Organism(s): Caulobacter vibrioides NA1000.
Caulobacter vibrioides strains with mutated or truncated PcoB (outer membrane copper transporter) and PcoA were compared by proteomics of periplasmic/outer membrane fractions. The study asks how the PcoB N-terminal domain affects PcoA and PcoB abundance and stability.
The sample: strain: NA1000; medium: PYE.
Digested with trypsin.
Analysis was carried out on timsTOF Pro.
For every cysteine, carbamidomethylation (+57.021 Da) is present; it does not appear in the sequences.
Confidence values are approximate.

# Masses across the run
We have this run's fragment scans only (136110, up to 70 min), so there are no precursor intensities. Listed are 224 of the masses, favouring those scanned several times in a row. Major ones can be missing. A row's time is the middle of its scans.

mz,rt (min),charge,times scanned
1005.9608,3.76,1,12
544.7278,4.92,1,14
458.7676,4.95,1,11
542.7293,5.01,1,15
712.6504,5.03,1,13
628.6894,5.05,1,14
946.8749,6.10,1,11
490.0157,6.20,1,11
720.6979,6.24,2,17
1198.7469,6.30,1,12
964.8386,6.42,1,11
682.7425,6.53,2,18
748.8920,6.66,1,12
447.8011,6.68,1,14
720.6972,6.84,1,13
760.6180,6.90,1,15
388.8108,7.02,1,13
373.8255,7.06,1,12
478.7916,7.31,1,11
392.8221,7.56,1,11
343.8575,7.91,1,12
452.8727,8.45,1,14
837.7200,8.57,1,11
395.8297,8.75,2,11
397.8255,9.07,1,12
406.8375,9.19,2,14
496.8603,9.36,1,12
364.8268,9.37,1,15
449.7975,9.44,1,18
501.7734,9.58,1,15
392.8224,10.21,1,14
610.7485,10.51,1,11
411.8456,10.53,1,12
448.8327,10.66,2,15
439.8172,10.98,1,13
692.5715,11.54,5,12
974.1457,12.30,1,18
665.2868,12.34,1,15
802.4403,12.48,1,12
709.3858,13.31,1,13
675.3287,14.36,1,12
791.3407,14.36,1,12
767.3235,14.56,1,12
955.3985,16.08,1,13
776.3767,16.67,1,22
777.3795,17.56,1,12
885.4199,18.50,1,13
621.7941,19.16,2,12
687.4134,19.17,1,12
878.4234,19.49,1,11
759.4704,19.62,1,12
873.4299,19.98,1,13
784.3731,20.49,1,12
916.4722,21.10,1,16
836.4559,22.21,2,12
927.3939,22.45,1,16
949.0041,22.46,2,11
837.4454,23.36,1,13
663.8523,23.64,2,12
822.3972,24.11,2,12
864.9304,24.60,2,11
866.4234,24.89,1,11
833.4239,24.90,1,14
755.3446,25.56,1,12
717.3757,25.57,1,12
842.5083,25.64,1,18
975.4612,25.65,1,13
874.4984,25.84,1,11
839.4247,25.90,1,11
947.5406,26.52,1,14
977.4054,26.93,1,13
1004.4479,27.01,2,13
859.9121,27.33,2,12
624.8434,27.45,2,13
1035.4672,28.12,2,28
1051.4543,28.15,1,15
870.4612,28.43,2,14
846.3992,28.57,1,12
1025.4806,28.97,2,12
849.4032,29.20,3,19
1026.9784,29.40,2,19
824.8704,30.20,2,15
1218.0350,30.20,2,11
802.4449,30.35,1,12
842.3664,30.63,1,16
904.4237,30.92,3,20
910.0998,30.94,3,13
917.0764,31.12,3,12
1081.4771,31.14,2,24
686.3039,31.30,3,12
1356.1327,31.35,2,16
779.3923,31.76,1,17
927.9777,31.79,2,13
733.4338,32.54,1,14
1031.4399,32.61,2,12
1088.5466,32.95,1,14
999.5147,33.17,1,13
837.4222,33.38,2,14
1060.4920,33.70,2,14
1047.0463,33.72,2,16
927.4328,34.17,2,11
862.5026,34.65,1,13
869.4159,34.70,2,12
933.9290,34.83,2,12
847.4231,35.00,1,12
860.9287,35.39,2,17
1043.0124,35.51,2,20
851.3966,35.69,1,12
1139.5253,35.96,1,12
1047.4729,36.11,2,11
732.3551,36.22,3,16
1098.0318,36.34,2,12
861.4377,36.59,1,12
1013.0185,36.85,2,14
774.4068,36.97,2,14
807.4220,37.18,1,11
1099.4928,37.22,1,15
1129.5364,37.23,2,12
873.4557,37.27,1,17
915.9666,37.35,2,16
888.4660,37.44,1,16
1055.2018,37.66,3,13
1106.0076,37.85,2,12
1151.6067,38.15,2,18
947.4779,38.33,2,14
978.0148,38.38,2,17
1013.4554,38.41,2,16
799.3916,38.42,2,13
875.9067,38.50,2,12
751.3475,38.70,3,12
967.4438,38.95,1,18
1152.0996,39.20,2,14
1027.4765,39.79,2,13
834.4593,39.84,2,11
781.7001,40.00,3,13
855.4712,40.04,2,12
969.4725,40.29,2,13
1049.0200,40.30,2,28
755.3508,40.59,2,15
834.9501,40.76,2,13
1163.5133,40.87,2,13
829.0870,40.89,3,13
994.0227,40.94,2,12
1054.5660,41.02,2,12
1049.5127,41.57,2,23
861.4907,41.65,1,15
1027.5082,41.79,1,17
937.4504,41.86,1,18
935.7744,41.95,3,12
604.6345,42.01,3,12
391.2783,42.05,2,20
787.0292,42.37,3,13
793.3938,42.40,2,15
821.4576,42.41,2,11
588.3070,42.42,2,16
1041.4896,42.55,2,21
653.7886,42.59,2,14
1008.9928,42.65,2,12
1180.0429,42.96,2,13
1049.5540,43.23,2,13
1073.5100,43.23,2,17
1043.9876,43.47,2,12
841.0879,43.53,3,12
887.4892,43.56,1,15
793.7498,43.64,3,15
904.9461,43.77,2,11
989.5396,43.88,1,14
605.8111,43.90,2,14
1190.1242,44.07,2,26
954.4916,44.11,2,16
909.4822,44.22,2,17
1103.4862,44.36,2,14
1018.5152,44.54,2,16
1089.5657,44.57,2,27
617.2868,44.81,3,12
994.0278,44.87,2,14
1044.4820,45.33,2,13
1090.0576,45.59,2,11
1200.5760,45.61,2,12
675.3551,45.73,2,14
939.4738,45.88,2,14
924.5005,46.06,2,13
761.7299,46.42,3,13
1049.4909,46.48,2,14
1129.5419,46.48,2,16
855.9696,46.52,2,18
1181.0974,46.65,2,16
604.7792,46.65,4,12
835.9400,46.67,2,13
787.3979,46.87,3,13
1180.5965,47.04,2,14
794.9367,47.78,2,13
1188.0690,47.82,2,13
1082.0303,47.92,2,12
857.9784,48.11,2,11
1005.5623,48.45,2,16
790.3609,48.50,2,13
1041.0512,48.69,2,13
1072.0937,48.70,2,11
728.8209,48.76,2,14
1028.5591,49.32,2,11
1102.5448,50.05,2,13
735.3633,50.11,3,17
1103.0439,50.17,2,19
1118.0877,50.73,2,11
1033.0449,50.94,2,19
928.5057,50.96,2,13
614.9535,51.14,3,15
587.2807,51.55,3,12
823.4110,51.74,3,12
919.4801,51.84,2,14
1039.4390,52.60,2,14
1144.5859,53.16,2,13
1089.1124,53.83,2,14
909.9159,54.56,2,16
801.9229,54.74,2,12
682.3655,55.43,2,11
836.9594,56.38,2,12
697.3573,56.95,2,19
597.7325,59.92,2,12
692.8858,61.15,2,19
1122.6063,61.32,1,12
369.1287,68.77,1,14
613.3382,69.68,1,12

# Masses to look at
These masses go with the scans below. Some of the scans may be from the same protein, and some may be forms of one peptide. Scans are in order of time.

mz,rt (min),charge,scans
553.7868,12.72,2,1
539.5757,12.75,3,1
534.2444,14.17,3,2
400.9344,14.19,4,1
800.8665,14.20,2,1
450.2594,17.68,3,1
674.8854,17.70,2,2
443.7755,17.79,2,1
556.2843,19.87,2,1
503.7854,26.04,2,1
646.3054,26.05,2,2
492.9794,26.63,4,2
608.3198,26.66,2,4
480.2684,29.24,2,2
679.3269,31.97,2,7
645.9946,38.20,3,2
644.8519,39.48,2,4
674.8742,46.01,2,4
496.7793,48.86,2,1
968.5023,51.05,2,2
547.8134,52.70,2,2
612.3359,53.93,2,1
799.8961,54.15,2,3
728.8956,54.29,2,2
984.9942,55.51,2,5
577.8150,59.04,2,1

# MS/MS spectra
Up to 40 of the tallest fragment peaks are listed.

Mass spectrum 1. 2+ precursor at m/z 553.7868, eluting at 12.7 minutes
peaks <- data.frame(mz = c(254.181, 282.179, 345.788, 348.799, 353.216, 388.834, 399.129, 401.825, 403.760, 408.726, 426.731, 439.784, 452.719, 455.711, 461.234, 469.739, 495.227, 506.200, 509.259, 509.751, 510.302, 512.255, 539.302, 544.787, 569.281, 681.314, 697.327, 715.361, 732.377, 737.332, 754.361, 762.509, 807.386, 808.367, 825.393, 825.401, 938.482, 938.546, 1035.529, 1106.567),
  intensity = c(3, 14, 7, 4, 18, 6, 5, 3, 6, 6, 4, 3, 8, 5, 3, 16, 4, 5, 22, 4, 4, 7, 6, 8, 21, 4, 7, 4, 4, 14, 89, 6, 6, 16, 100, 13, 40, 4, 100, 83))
Peak labels: {"512.255": "y4", "569.281": "y5", "697.327": "y6", "754.361": "y7", "825.393": "y8", "938.482": "y9", "469.739": "y9(2+)", "1035.529": "y10", "282.179": "b3", "353.216": "b4", "732.377": "b8", "495.227": "y4-NH3", "737.332": "y7-NH3", "807.386": "y8-H2O", "808.367": "y8-NH3", "461.234": "y9-NH3(2+)", "509.259": "y10-H2O(2+)", "509.751": "y10-NH3(2+)", "715.361": "b8-NH3", "544.787": "parent-H2O(2+)", "1106.567": "parent"}
Candidate: APIAGQGHAER
Confidence: very high
Protein: Exopolyphosphatase (ppx1, A0A0H3C928)

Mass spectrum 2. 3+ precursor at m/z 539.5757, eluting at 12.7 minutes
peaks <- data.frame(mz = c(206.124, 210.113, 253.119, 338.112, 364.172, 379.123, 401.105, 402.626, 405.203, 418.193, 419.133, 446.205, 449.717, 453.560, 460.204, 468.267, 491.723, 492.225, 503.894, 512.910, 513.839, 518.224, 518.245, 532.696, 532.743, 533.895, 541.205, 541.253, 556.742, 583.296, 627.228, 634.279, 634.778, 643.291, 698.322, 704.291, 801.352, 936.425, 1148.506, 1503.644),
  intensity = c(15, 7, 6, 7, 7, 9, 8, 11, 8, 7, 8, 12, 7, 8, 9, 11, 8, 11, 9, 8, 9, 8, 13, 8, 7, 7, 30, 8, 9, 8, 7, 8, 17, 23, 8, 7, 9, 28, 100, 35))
Peak labels: {"206.124": "y3(2+)", "468.267": "y4", "583.296": "y5", "698.322": "y6", "418.193": "y7(2+)", "936.425": "y8", "1148.506": "y10", "643.291": "y11(2+)", "1503.644": "y13", "460.204": "b8(2+)", "634.279": "y11-H2O(2+)", "634.778": "y11-NH3(2+)", "518.245": "parent-CH4SO(3+)", "533.895": "parent-NH3(3+)"}
Candidate: IM(ox)AHPDTHDDGHVR
Confidence: very high
Protein: Dimethylallyltransferase/geranyltranstransferase (CCNA_02150, A0A0H3C9P5)

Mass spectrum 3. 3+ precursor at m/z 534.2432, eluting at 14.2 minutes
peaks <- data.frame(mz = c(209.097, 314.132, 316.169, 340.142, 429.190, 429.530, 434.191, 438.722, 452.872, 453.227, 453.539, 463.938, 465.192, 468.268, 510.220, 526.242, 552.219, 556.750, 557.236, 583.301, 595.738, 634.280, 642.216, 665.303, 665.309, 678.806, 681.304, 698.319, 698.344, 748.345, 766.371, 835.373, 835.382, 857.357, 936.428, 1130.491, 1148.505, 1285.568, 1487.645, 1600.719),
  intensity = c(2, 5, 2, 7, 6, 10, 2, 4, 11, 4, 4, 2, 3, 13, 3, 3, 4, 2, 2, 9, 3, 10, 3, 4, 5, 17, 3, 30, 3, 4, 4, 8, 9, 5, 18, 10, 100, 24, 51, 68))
Compared with scan 2, this peptide measures about 16.00 Da lighter. The peaks in common include that scan's y4, y5, y6, y8 and y10. Shifted by that mass: scan 2's y13 to 1487.645.
Peak labels: {"468.268": "y4", "583.301": "y5", "698.319": "y6", "835.382": "y7", "936.428": "y8", "1148.505": "y10", "1285.568": "y11", "678.806": "y12(2+)", "452.872": "y12(3+)", "1487.645": "y13", "316.169": "b3", "453.227": "b4", "665.309": "b6", "1130.491": "y10-H2O", "634.280": "y11-H2O(2+)", "748.345": "b7-H2O", "1600.719": "parent", "314.132": "int(PDT)", "340.142": "int(MAH)"}
Candidate: IMAHPDTHDDGHVR
Confidence: very high
Protein: Dimethylallyltransferase/geranyltranstransferase (CCNA_02150, A0A0H3C9P5)

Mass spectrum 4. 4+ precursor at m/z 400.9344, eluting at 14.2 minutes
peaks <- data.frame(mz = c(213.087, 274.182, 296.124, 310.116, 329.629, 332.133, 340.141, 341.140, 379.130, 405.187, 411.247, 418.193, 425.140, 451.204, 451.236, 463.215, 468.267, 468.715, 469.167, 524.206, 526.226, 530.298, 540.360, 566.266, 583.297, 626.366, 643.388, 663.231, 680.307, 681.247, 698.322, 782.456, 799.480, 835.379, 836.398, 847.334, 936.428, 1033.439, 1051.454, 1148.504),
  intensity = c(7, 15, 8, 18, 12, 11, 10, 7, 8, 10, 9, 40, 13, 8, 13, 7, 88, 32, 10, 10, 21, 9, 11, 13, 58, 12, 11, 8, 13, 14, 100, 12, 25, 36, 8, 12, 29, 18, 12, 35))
Same neutral mass as scan 3, at another charge and at about the same time. Shared peaks include scan 3's y4, y5, y6, y7, y8 and y10.
Peak labels: {"274.182": "y2", "411.247": "y3", "468.267": "y4", "583.297": "y5", "698.322": "y6", "835.379": "y7", "418.193": "y7(2+)", "936.428": "y8", "468.715": "y8(2+)", "1051.454": "y9", "526.226": "y9(2+)", "1148.504": "y10", "451.236": "y4-NH3", "566.266": "y5-NH3", "680.307": "y6-H2O", "1033.439": "y9-H2O", "213.087": "int(PD)", "310.116": "int(DGH)", "340.141": "int(MAH)", "425.140": "int(HDDG)", "469.167": "int(DTHD)", "681.247": "int(PDTHDD)"}
Candidate: IMAHPDTHDDGHVR
Confidence: very high
Protein: Dimethylallyltransferase/geranyltranstransferase (CCNA_02150, A0A0H3C9P5)

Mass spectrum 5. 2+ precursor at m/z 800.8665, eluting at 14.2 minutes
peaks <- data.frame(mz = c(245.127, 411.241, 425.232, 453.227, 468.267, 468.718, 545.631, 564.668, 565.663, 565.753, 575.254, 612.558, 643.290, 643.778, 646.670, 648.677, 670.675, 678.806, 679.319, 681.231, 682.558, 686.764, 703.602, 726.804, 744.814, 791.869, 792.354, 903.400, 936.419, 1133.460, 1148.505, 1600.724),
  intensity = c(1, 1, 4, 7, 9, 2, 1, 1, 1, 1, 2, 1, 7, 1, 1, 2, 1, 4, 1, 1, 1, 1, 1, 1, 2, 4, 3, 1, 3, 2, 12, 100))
The same neutral mass as scan 4, at another charge and at about the same time. The peaks in common include scan 4's y3, y4, y8, y8(2+) and y10.
Peak labels: {"411.241": "y3", "468.267": "y4", "936.419": "y8", "468.718": "y8(2+)", "1148.505": "y10", "643.290": "y11(2+)", "678.806": "y12(2+)", "453.227": "b4", "903.400": "b8", "1133.460": "b10", "565.753": "y10-H2O(2+)", "425.232": "a4", "791.869": "parent-H2O(2+)", "792.354": "parent-NH3(2+)", "1600.724": "parent"}
Candidate: IMAHPDTHDDGHVR
Confidence: very high
Protein: Dimethylallyltransferase/geranyltranstransferase (CCNA_02150, A0A0H3C9P5)

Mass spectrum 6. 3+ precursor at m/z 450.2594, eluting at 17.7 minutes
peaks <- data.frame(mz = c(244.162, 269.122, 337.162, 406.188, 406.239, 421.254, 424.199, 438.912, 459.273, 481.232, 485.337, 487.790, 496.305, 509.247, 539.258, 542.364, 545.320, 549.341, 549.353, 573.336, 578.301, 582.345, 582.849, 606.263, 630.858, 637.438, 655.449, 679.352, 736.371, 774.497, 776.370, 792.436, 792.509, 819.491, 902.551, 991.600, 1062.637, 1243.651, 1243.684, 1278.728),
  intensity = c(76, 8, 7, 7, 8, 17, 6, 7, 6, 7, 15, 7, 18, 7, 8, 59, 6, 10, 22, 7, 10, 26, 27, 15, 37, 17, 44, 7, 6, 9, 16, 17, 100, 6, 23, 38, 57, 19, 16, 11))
Peak labels: {"244.162": "y2", "485.337": "y4", "542.364": "y5", "655.449": "y6", "792.509": "y7", "991.600": "y9", "496.305": "y9(2+)", "1062.637": "y10", "582.345": "y11(2+)", "487.790": "y9-NH3(2+)", "573.336": "y11-H2O(2+)", "630.858": "y12-NH3(2+)", "269.122": "b3-H2O", "539.258": "b6-H2O", "424.199": "b9-NH3(2+)", "337.162": "int(AQH)", "421.254": "int(HLGL)", "582.849": "y11(2+) iso1"}
Candidate: ANTAAQHLGLKPK
Confidence: very high
Protein: Exopolyphosphatase (ppx1, A0A0H3C928)

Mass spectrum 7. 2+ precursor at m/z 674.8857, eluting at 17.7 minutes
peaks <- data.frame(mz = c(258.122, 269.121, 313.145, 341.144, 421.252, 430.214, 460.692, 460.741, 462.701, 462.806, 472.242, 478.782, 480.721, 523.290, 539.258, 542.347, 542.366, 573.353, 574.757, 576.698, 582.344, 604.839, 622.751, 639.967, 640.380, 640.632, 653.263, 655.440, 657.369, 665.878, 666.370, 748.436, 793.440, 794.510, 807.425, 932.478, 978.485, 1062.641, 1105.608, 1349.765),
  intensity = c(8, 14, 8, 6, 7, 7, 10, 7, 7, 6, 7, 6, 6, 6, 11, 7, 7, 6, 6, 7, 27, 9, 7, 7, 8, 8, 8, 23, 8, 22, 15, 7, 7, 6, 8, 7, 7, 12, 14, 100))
Same neutral mass as scan 6, in a different charge state and at about the same time. Recurring here: that scan's y5, y6, y10 and y11(2+).
Peak labels: {"542.366": "y5", "655.440": "y6", "1062.641": "y10", "582.344": "y11(2+)", "807.425": "b8", "1105.608": "b11", "573.353": "y11-H2O(2+)", "269.121": "b3-H2O", "341.144": "b4-NH3", "539.258": "b6-H2O", "665.878": "parent-H2O(2+)", "666.370": "parent-NH3(2+)", "421.252": "int(HLGL)"}
Candidate: ANTAAQHLGLKPK
Confidence: high
Protein: Exopolyphosphatase (ppx1, A0A0H3C928)

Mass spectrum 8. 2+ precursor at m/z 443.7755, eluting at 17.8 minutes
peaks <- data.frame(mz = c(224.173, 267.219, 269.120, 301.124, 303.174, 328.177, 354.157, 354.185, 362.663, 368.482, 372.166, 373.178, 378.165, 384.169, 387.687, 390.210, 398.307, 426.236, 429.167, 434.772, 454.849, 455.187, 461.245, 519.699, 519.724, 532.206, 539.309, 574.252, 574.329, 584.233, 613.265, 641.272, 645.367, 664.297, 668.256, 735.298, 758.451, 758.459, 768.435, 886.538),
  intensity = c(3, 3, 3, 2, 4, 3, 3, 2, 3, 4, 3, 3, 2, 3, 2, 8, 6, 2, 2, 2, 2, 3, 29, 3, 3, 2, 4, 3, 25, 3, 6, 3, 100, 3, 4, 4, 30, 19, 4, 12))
Peak labels: {"303.174": "y3", "390.210": "y4", "461.245": "y5", "574.329": "y6", "645.367": "y7", "758.451": "y8", "224.173": "b2-H2O", "434.772": "parent-H2O(2+)"}
Candidate: KLAIASGAR
Confidence: very high
Protein: Dimethylallyltransferase/geranyltranstransferase (CCNA_02150, A0A0H3C9P5)

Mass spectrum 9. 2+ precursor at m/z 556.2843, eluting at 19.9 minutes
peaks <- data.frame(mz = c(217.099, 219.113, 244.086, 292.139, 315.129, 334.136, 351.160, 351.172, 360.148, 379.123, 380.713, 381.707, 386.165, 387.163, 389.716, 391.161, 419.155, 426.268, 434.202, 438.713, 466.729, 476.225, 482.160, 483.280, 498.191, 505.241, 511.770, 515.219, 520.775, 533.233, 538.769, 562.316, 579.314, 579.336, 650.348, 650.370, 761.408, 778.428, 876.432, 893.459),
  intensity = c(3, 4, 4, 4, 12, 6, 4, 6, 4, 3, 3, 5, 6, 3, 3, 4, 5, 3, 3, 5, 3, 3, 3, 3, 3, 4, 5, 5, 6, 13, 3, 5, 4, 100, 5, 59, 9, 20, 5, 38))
Peak labels: {"579.336": "y5", "650.370": "y6", "778.428": "y7", "389.716": "y7(2+)", "893.459": "y8", "520.775": "y9(2+)", "219.113": "b2", "334.136": "b3", "533.233": "b5", "562.316": "y5-NH3", "761.408": "y7-NH3", "876.432": "y8-NH3", "438.713": "y8-NH3(2+)", "511.770": "y9-H2O(2+)", "515.219": "b5-H2O", "505.241": "a5", "292.139": "int(PGH)", "315.129": "int(DQA)", "391.161": "int(FDQ)"}
Candidate: AFDQAPGHLR
Confidence: very high
Protein: GST / metaxin-like protein (CCNA_02396, A0A0H3CAC5)

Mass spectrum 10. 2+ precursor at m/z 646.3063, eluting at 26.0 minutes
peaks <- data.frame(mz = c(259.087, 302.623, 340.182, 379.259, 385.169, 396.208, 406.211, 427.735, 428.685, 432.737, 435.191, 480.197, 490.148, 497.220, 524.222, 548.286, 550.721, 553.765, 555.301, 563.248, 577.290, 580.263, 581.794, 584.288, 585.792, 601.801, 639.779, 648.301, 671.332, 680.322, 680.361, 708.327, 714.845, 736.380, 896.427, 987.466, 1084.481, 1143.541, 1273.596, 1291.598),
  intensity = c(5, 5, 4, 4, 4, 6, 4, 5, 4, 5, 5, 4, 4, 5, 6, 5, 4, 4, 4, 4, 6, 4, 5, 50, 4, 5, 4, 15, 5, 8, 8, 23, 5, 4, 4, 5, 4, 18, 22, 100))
Peak labels: none made
Candidate: unidentified

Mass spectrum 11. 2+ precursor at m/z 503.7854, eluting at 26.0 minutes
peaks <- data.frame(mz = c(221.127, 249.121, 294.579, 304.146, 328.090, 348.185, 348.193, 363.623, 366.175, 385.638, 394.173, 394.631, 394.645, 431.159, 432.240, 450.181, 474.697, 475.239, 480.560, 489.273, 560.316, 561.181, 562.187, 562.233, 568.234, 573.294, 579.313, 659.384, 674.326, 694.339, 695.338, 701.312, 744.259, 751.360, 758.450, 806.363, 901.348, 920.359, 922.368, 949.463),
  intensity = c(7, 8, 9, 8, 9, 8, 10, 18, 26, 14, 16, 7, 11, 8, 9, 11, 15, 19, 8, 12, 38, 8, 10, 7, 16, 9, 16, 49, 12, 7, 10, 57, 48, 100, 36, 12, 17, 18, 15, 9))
Peak labels: {"489.273": "y5", "560.316": "y6", "659.384": "y7", "758.450": "y8", "249.121": "b2", "348.193": "b3", "221.127": "a2"}
Candidate: TFVVATAAAR
Confidence: moderate
Protein: Exopolyphosphatase (ppx1, A0A0H3C928), if the peptide is right

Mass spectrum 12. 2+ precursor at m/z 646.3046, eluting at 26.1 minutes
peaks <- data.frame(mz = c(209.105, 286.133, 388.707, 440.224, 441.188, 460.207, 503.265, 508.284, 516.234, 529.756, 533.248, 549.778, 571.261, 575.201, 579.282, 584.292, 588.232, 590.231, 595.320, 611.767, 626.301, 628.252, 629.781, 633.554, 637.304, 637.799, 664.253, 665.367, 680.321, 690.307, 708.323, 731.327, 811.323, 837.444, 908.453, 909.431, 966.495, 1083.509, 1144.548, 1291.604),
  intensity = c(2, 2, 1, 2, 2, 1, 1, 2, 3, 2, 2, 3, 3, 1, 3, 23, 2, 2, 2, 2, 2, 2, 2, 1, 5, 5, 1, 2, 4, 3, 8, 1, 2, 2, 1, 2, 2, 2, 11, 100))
Peak labels: {"584.292": "y5", "1083.509": "y9", "209.105": "b2", "571.261": "b5", "286.133": "b5(2+)", "708.323": "b6", "516.234": "b9(2+)", "1144.548": "b10", "533.248": "y9-H2O(2+)", "690.307": "b6-H2O", "680.321": "a6", "637.304": "parent-H2O(2+)", "637.799": "parent-NH3(2+)", "1291.604": "parent"}
Candidate: HATNFHPPELE
Confidence: very high
Protein: Exopolyphosphatase (ppx1, A0A0H3C928)

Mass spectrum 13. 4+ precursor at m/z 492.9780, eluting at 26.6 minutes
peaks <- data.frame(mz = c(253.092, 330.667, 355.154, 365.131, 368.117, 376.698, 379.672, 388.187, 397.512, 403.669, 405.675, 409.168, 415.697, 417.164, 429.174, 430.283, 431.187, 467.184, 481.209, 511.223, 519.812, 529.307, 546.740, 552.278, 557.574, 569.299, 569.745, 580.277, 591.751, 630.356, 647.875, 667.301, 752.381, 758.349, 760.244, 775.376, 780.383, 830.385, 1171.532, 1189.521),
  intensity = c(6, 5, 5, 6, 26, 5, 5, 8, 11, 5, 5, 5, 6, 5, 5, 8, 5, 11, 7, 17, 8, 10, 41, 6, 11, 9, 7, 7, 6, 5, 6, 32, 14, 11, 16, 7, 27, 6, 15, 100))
Peak labels: {"430.283": "y3", "775.376": "y6", "388.187": "y6(2+)", "511.223": "y8(2+)", "546.740": "y9(2+)", "1189.521": "y10", "552.278": "b5", "667.301": "b6", "780.383": "b7", "758.349": "y6-NH3", "379.672": "y6-NH3(2+)", "1171.532": "y10-H2O", "253.092": "int(HD)", "368.117": "int(HDD)", "467.184": "int(VHDD)"}
Candidate: SLVHDDLPAMDDDDVRR
Confidence: high
Protein: Dimethylallyltransferase/geranyltranstransferase (CCNA_02150, A0A0H3C9P5)

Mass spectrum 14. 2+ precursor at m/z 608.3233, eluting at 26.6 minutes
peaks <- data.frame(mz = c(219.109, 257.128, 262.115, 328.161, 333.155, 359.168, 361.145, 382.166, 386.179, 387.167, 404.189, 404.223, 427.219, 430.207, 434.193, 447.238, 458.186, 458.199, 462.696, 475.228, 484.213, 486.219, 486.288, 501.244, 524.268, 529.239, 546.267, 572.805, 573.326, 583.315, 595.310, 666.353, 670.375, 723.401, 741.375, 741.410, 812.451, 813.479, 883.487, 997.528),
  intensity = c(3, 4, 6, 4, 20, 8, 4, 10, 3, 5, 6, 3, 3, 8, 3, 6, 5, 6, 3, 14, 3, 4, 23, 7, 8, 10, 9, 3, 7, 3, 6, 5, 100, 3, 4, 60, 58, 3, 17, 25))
Peak labels: {"486.288": "y4", "573.326": "y5", "670.375": "y6", "741.410": "y7", "812.451": "y8", "883.487": "y9", "997.528": "y10", "572.805": "y11(2+)", "219.109": "b2", "333.155": "b3", "404.189": "b4", "475.228": "b5", "546.267": "b6", "723.401": "y7-H2O", "386.179": "b4-H2O", "387.167": "b4-NH3", "458.199": "b5-NH3", "529.239": "b6-NH3", "262.115": "int(FN)", "328.161": "int(NAAA)", "427.219": "int(SPLE)", "524.268": "int(PSPLE)"}
Candidate: AFNAAAPSPLEK
Confidence: very high
Protein: 3-deoxy-manno-octulosonate cytidylyltransferase (CCNA_03029, A0A0H3CB80)

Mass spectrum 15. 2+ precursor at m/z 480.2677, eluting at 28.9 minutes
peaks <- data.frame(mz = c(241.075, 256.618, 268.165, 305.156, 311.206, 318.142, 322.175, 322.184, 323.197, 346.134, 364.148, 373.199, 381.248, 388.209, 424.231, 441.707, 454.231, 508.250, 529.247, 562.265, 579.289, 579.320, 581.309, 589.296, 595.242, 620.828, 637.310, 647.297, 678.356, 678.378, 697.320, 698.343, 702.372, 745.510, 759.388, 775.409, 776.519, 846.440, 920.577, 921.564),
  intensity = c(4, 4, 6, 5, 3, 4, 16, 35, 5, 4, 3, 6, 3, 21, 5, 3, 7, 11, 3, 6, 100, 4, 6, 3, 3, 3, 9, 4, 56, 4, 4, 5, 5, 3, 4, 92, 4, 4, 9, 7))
Peak labels: {"322.184": "y2", "508.250": "y4", "579.289": "y5", "678.356": "y6", "775.409": "y7", "388.209": "y7(2+)", "846.440": "y8", "381.248": "b4", "305.156": "y2-NH3", "562.265": "y5-NH3", "268.165": "int(APV)", "454.231": "int(PVAAD)"}
Candidate: LAPVAADFR
Confidence: very high
Protein: Exopolyphosphatase (ppx1, A0A0H3C928)

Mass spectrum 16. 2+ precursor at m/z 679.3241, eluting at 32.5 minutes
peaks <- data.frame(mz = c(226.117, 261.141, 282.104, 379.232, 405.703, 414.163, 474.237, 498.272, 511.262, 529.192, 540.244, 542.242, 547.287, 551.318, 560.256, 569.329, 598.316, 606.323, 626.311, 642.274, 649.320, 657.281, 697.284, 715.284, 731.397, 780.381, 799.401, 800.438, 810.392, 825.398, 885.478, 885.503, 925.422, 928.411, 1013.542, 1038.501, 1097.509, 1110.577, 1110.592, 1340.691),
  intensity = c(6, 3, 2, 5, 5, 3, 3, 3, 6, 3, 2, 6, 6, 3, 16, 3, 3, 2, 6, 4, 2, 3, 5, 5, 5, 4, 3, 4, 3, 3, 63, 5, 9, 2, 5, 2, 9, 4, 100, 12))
Peak labels: {"261.141": "y2", "560.256": "y5", "569.329": "b6", "1097.509": "b11", "542.242": "y5-H2O", "657.281": "y6-NH3", "551.318": "b6-H2O", "780.381": "b8-H2O"}
Candidate: TAPISVDNPSDLE
Confidence: moderate
Protein: 3-deoxy-manno-octulosonate cytidylyltransferase (CCNA_03029, A0A0H3CB80), if the peptide is right

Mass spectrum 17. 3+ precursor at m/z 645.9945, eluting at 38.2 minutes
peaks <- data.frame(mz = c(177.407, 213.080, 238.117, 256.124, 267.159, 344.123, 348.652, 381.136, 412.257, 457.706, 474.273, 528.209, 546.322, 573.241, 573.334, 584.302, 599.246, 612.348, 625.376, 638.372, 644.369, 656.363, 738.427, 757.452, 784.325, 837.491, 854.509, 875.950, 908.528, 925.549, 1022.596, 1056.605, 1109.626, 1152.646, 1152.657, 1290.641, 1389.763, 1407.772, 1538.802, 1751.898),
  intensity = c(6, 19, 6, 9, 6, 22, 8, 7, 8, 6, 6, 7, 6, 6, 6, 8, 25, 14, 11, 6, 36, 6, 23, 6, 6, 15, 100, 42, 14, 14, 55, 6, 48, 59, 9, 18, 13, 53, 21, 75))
Peak labels: {"738.427": "y6", "837.491": "y7", "908.528": "y8", "1152.657": "y10", "612.348": "y11(2+)", "1407.772": "y13", "1538.802": "y14", "875.950": "y16(2+)", "584.302": "y16(3+)", "784.325": "b8", "1389.763": "y13-H2O", "381.136": "b4-NH3", "528.209": "int(PDMPS)", "599.246": "int(PDMPSA)"}
Candidate: ANPDMPSAPFAVNQIVHK
Confidence: high
Protein: Nitropropane dioxygenase/trans-enoyl-CoA reductase family protein (CCNA_02457, A0A0H3CC55)

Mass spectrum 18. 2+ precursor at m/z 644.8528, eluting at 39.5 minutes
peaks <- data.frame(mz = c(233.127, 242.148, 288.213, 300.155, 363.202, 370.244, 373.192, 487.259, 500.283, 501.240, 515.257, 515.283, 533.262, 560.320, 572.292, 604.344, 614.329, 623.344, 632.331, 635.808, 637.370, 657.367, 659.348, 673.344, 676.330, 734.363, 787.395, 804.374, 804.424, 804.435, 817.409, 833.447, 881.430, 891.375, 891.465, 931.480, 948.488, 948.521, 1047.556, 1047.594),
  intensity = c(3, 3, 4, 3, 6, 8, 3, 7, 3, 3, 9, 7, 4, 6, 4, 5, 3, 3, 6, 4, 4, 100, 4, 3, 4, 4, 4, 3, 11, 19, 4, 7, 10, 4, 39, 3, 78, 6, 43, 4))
Peak labels: {"657.367": "y6", "804.435": "y7", "891.465": "y8", "948.488": "y9", "1047.556": "y10", "242.148": "b3", "614.329": "b7-H2O"}
Candidate: AGIVGSFPSLNAR
Confidence: very high
Protein: Nitropropane dioxygenase/trans-enoyl-CoA reductase family protein (CCNA_02457, A0A0H3CC55)

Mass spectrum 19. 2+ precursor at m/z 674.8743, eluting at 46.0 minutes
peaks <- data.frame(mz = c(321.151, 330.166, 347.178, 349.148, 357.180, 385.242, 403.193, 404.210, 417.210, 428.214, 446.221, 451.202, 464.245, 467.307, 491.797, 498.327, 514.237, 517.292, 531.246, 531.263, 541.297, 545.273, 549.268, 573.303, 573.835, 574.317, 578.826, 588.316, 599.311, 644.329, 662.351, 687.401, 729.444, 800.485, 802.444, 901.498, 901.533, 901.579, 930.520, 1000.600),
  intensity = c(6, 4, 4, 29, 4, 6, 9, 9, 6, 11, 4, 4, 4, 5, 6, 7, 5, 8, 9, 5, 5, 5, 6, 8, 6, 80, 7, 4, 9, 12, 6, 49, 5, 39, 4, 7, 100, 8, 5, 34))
Peak labels: {"404.210": "y4", "517.292": "y5", "574.317": "y6", "687.401": "y7", "800.485": "y8", "901.533": "y9", "1000.600": "y10", "349.148": "b3", "549.268": "b5", "662.351": "b6", "491.797": "y10-H2O(2+)", "531.263": "b5-H2O", "644.329": "b6-H2O", "321.151": "a3", "385.242": "int(TLLG)"}
Candidate: ANYVTLLGLDAAK
Confidence: very high
Protein: Dimethylallyltransferase/geranyltranstransferase (CCNA_02150, A0A0H3C9P5)

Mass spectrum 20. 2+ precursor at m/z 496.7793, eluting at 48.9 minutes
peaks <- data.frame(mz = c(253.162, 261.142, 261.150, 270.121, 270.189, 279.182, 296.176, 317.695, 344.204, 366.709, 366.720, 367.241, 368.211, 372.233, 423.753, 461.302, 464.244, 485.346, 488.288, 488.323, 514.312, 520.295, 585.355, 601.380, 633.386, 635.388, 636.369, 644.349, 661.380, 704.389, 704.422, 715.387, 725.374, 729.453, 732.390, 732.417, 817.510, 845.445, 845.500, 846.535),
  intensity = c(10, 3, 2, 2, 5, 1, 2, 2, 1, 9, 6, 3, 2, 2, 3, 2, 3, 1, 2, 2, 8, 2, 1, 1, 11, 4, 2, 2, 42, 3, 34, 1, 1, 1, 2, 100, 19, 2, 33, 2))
Peak labels: {"261.142": "y2", "270.189": "b2", "367.241": "b3", "514.312": "b4", "661.380": "b5", "732.417": "b6", "366.709": "b6(2+)", "845.500": "b7", "253.162": "b2-NH3", "644.349": "b5-NH3", "715.387": "b6-NH3", "633.386": "a5", "704.422": "a6"}
Candidate: LRPFFALE
Confidence: very high
Protein: Dimethylallyltransferase/geranyltranstransferase (CCNA_02150, A0A0H3C9P5)

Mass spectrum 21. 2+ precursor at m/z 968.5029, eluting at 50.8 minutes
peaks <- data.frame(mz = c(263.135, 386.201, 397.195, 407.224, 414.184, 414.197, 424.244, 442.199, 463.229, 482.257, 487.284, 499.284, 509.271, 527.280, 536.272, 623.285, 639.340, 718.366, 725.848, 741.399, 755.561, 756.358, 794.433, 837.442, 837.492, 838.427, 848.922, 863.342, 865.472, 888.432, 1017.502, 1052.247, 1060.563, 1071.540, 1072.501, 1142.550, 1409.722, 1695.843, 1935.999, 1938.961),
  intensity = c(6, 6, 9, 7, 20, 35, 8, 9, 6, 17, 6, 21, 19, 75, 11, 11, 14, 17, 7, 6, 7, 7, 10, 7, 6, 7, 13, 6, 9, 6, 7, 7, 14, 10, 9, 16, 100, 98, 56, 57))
Peak labels: {"263.135": "y2", "1071.540": "y12", "536.272": "y12(2+)", "1142.550": "y13", "1409.722": "y16", "414.197": "b5", "527.280": "b6", "794.433": "b9", "865.472": "b10", "837.442": "b20(2+)", "509.271": "b6-H2O", "386.201": "a5", "499.284": "a6", "1935.999": "parent"}
Candidate: GADGLIPVAAGAGGHAGTLSPF
Confidence: low
Protein: Nitropropane dioxygenase/trans-enoyl-CoA reductase family protein (CCNA_02457, A0A0H3CC55), if the peptide is right

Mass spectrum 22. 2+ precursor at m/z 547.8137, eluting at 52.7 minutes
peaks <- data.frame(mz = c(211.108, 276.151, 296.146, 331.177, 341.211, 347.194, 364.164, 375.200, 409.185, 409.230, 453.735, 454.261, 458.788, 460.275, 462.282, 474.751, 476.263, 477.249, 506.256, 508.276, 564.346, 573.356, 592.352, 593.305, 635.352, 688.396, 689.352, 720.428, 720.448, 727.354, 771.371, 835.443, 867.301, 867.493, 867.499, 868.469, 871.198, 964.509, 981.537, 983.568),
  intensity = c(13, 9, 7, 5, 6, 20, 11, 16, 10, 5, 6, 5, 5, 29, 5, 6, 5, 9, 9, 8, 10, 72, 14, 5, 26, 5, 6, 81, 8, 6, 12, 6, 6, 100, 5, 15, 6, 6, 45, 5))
Peak labels: {"276.151": "y2", "347.194": "y3", "460.275": "y4", "573.356": "y5", "720.428": "y6", "867.499": "y7", "981.537": "y8", "375.200": "b3", "635.352": "b5", "964.509": "y8-NH3", "211.108": "b2-NH3", "409.185": "int(NFF)"}
Candidate: INFFLLAEK
Confidence: very high
Protein: Probable GTP-binding protein EngB (engB, B8H1E7)

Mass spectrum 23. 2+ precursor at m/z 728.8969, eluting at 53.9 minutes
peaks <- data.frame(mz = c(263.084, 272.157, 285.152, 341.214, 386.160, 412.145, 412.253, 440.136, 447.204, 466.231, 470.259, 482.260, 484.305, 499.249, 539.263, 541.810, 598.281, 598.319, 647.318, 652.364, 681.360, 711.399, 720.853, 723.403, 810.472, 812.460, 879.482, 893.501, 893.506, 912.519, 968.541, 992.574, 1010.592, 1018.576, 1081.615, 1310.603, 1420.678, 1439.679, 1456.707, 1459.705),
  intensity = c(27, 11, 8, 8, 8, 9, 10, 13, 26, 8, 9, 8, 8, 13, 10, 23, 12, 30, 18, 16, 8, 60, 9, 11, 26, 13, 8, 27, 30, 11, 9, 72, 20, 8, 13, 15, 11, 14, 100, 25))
Peak labels: {"263.084": "y2", "447.204": "y4", "647.318": "y6", "341.214": "b3", "412.253": "b4", "598.319": "b6", "711.399": "b7", "810.472": "b8", "1010.592": "b10", "1081.615": "b11", "893.506": "b9-H2O", "992.574": "b10-H2O", "272.157": "int(TVA)"}
Candidate: IVQAADIVTVALDE
Confidence: very high
Protein: Dimethylallyltransferase/geranyltranstransferase (CCNA_02150, A0A0H3C9P5)

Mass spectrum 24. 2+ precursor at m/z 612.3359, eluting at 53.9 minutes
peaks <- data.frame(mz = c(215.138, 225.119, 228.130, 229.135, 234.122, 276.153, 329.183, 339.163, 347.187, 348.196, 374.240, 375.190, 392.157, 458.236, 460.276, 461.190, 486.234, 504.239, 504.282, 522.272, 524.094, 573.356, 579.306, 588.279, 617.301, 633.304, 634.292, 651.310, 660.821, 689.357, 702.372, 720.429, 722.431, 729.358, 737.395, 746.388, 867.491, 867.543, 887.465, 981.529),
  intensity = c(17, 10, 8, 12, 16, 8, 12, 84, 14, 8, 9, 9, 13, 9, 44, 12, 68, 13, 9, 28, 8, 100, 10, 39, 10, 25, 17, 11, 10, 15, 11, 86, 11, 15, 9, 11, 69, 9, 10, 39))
Compared with scan 22, this peptide measures about 129.04 Da heavier. Shared peaks include scan 22's y2, y3, y4, y5, y6, y7 and y8. Shifted by that mass: that scan's b3 to 504.239 (b4 here).
Peak labels: {"276.153": "y2", "347.187": "y3", "460.276": "y4", "573.356": "y5", "720.429": "y6", "867.491": "y7", "981.529": "y8", "504.239": "b4", "651.310": "b5", "225.119": "b2-H2O", "339.163": "b3-H2O", "486.234": "b4-H2O", "633.304": "b5-H2O", "634.292": "b5-NH3", "746.388": "b6-H2O", "215.138": "a2", "329.183": "a3", "374.240": "int(FLL)"}
Candidate: EINFFLLAEK
Confidence: very high
Protein: Probable GTP-binding protein EngB (engB, B8H1E7)

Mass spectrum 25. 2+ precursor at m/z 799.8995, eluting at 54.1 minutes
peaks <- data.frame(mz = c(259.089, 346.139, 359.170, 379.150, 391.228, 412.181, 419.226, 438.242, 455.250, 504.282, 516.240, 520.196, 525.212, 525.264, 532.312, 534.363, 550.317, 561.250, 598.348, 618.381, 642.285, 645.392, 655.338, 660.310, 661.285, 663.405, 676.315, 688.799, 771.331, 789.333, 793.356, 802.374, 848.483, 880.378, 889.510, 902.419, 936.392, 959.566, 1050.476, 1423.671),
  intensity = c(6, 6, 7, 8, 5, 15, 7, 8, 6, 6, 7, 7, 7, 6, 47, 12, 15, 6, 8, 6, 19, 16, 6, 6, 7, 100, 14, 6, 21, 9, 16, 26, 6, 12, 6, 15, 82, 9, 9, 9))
Peak labels: {"525.212": "y4", "936.392": "y9", "550.317": "b5", "663.405": "b6", "959.566": "b10", "259.089": "y2-H2O", "419.226": "b4-H2O", "532.312": "b5-H2O", "645.392": "b6-H2O", "412.181": "int(PGAAD)", "534.363": "int(PPILL)"}
Candidate: EPPILLPGAADFTEE
Confidence: high
Protein: Probable GTP-binding protein EngB (engB, B8H1E7)

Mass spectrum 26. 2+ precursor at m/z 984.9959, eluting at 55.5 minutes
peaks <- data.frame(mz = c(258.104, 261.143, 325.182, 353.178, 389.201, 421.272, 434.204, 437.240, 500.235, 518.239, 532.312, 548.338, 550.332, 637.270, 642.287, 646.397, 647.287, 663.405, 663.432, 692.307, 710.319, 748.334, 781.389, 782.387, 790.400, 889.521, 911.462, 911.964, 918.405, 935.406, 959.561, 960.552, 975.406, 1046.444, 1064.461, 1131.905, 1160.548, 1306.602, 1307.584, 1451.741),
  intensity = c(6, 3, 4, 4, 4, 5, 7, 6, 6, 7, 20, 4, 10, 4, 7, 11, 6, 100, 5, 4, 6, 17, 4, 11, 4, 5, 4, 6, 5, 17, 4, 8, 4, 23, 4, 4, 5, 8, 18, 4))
Against scan 25, this peptide measures about 370.19 Da heavier. The peaks in common include that scan's b6 and b10. Moved by the same mass: that scan's y9 to 1306.602 (y12 here).
Peak labels: {"261.143": "y2", "389.201": "y3", "518.239": "y4", "647.287": "y5", "748.334": "y6", "1306.602": "y12", "437.240": "b4", "550.332": "b5", "663.405": "b6", "959.561": "b10", "1451.741": "b14", "500.235": "y4-H2O", "1064.461": "y9-NH3", "532.312": "b5-H2O"}
Candidate: EPPILLPGAADFTEEQIE
Confidence: very high
Protein: Probable GTP-binding protein EngB (engB, B8H1E7)

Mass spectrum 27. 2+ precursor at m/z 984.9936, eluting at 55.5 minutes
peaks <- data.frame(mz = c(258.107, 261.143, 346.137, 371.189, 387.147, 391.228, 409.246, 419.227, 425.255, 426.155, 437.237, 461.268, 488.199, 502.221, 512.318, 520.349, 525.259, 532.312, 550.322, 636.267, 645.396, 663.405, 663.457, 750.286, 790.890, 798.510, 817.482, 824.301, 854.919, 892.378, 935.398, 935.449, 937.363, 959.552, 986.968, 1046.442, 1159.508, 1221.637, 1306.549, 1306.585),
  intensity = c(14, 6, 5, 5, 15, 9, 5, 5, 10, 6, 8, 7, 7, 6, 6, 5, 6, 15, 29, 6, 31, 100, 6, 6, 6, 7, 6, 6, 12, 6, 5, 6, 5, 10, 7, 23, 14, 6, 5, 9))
The same precursor as scan 26 and at about the same time. The peaks in common include scan 26's b4, b5, b6, b10, y2 and y12.
Peak labels: {"261.143": "y2", "1306.585": "y12", "437.237": "b4", "550.322": "b5", "663.405": "b6", "817.482": "b8", "959.552": "b10", "1221.637": "b12", "371.189": "y3-H2O", "419.227": "b4-H2O", "532.312": "b5-H2O", "645.396": "b6-H2O", "409.246": "a4", "258.107": "int(EQ)", "387.147": "int(EEQ)", "488.199": "int(TEEQ)"}
Candidate: EPPILLPGAADFTEEQIE
Confidence: high
Protein: Probable GTP-binding protein EngB (engB, B8H1E7)

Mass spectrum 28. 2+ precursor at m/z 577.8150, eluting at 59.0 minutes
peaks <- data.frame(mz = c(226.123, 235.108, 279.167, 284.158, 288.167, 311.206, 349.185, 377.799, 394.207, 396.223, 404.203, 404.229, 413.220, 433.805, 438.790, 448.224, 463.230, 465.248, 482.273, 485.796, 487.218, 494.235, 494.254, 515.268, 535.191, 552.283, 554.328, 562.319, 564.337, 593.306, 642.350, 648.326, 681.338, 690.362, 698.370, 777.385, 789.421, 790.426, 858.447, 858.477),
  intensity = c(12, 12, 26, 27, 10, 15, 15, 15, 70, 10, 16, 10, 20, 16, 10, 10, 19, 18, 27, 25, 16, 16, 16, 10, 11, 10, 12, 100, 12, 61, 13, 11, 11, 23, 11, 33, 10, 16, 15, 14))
Peak labels: {"279.167": "y2", "562.319": "y5", "394.207": "b3", "465.248": "b4", "593.306": "b5", "690.362": "b6", "789.421": "b7", "858.447": "b8-H2O", "284.158": "int(PVS)", "396.223": "int(AQPV)", "494.235": "int(FFAQ)"}
Candidate: VFFAQPVSFI
Confidence: very high
Protein: Probable GTP-binding protein EngB (engB, B8H1E7)

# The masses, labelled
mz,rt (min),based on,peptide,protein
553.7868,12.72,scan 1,APIAGQGHAER,ppx1
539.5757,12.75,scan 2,IM(ox)AHPDTHDDGHVR,Dimethylallyltransferase/geranyltranstransferase (A0A0H3C9P5)
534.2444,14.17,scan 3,IMAHPDTHDDGHVR,Dimethylallyltransferase/geranyltranstransferase (A0A0H3C9P5)
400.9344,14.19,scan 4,IMAHPDTHDDGHVR,Dimethylallyltransferase/geranyltranstransferase (A0A0H3C9P5)
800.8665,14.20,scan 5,IMAHPDTHDDGHVR,Dimethylallyltransferase/geranyltranstransferase (A0A0H3C9P5)
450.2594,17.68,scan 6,ANTAAQHLGLKPK,ppx1
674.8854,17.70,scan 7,ANTAAQHLGLKPK,ppx1
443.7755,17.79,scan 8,KLAIASGAR,Dimethylallyltransferase/geranyltranstransferase (A0A0H3C9P5)
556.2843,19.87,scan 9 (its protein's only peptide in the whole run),AFDQAPGHLR,GST / metaxin-like protein (A0A0H3CAC5) (rests on one peptide)
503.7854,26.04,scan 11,TFVVATAAAR (uncertain),"ppx1, if the peptide is right"
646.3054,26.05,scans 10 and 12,HATNFHPPELE,ppx1
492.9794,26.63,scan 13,SLVHDDLPAMDDDDVRR,Dimethylallyltransferase/geranyltranstransferase (A0A0H3C9P5)
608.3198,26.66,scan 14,AFNAAAPSPLEK,3-deoxy-manno-octulosonate cytidylyltransferase (A0A0H3CB80)
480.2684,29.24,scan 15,LAPVAADFR,ppx1
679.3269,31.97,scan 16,TAPISVDNPSDLE (uncertain),"3-deoxy-manno-octulosonate cytidylyltransferase (A0A0H3CB80), if the peptide is right"
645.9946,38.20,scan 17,ANPDMPSAPFAVNQIVHK,Nitropropane dioxygenase/trans-enoyl-CoA reductase family protein (A0A0H3CC55)
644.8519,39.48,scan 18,AGIVGSFPSLNAR,Nitropropane dioxygenase/trans-enoyl-CoA reductase family protein (A0A0H3CC55)
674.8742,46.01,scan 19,ANYVTLLGLDAAK,Dimethylallyltransferase/geranyltranstransferase (A0A0H3C9P5)
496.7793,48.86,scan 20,LRPFFALE,Dimethylallyltransferase/geranyltranstransferase (A0A0H3C9P5)
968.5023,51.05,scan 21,GADGLIPVAAGAGGHAGTLSPF (uncertain),"Nitropropane dioxygenase/trans-enoyl-CoA reductase family protein (A0A0H3CC55), if the peptide is right"
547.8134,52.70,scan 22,INFFLLAEK,engB
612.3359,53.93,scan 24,EINFFLLAEK,engB
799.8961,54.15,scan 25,EPPILLPGAADFTEE,engB
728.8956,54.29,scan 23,IVQAADIVTVALDE,Dimethylallyltransferase/geranyltranstransferase (A0A0H3C9P5)
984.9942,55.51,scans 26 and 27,EPPILLPGAADFTEEQIE,engB
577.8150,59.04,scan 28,VFFAQPVSFI,engB

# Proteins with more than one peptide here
- Scans 1, 6, 7, 12 and 15: 4 peptides of Exopolyphosphatase (ppx1, A0A0H3C928). These scans cover residues 190-198, 384-394, 405-415 and 483-495 of its 499 residues. Scan 11 may belong here too.
- Scans 2, 3, 4, 5, 8, 13, 19, 20 and 23: 6 peptides of Dimethylallyltransferase/geranyltranstransferase (CCNA_02150, A0A0H3C9P5). These scans cover residues 8-21, 48-55, 81-97, 125-138, 144-152 and 246-258 of its 294 residues.
- Scans 17 and 18: 2 peptides of Nitropropane dioxygenase/trans-enoyl-CoA reductase family protein (CCNA_02457, A0A0H3CC55). These scans cover residues 35-47 and 69-86 of its 335 residues. Scan 21 may belong here too.
- Scans 22, 24, 25, 26, 27 and 28: 5 peptides of Probable GTP-binding protein EngB (engB, B8H1E7). These scans cover residues 10-27, 31-40 and 92-101 of its 229 residues.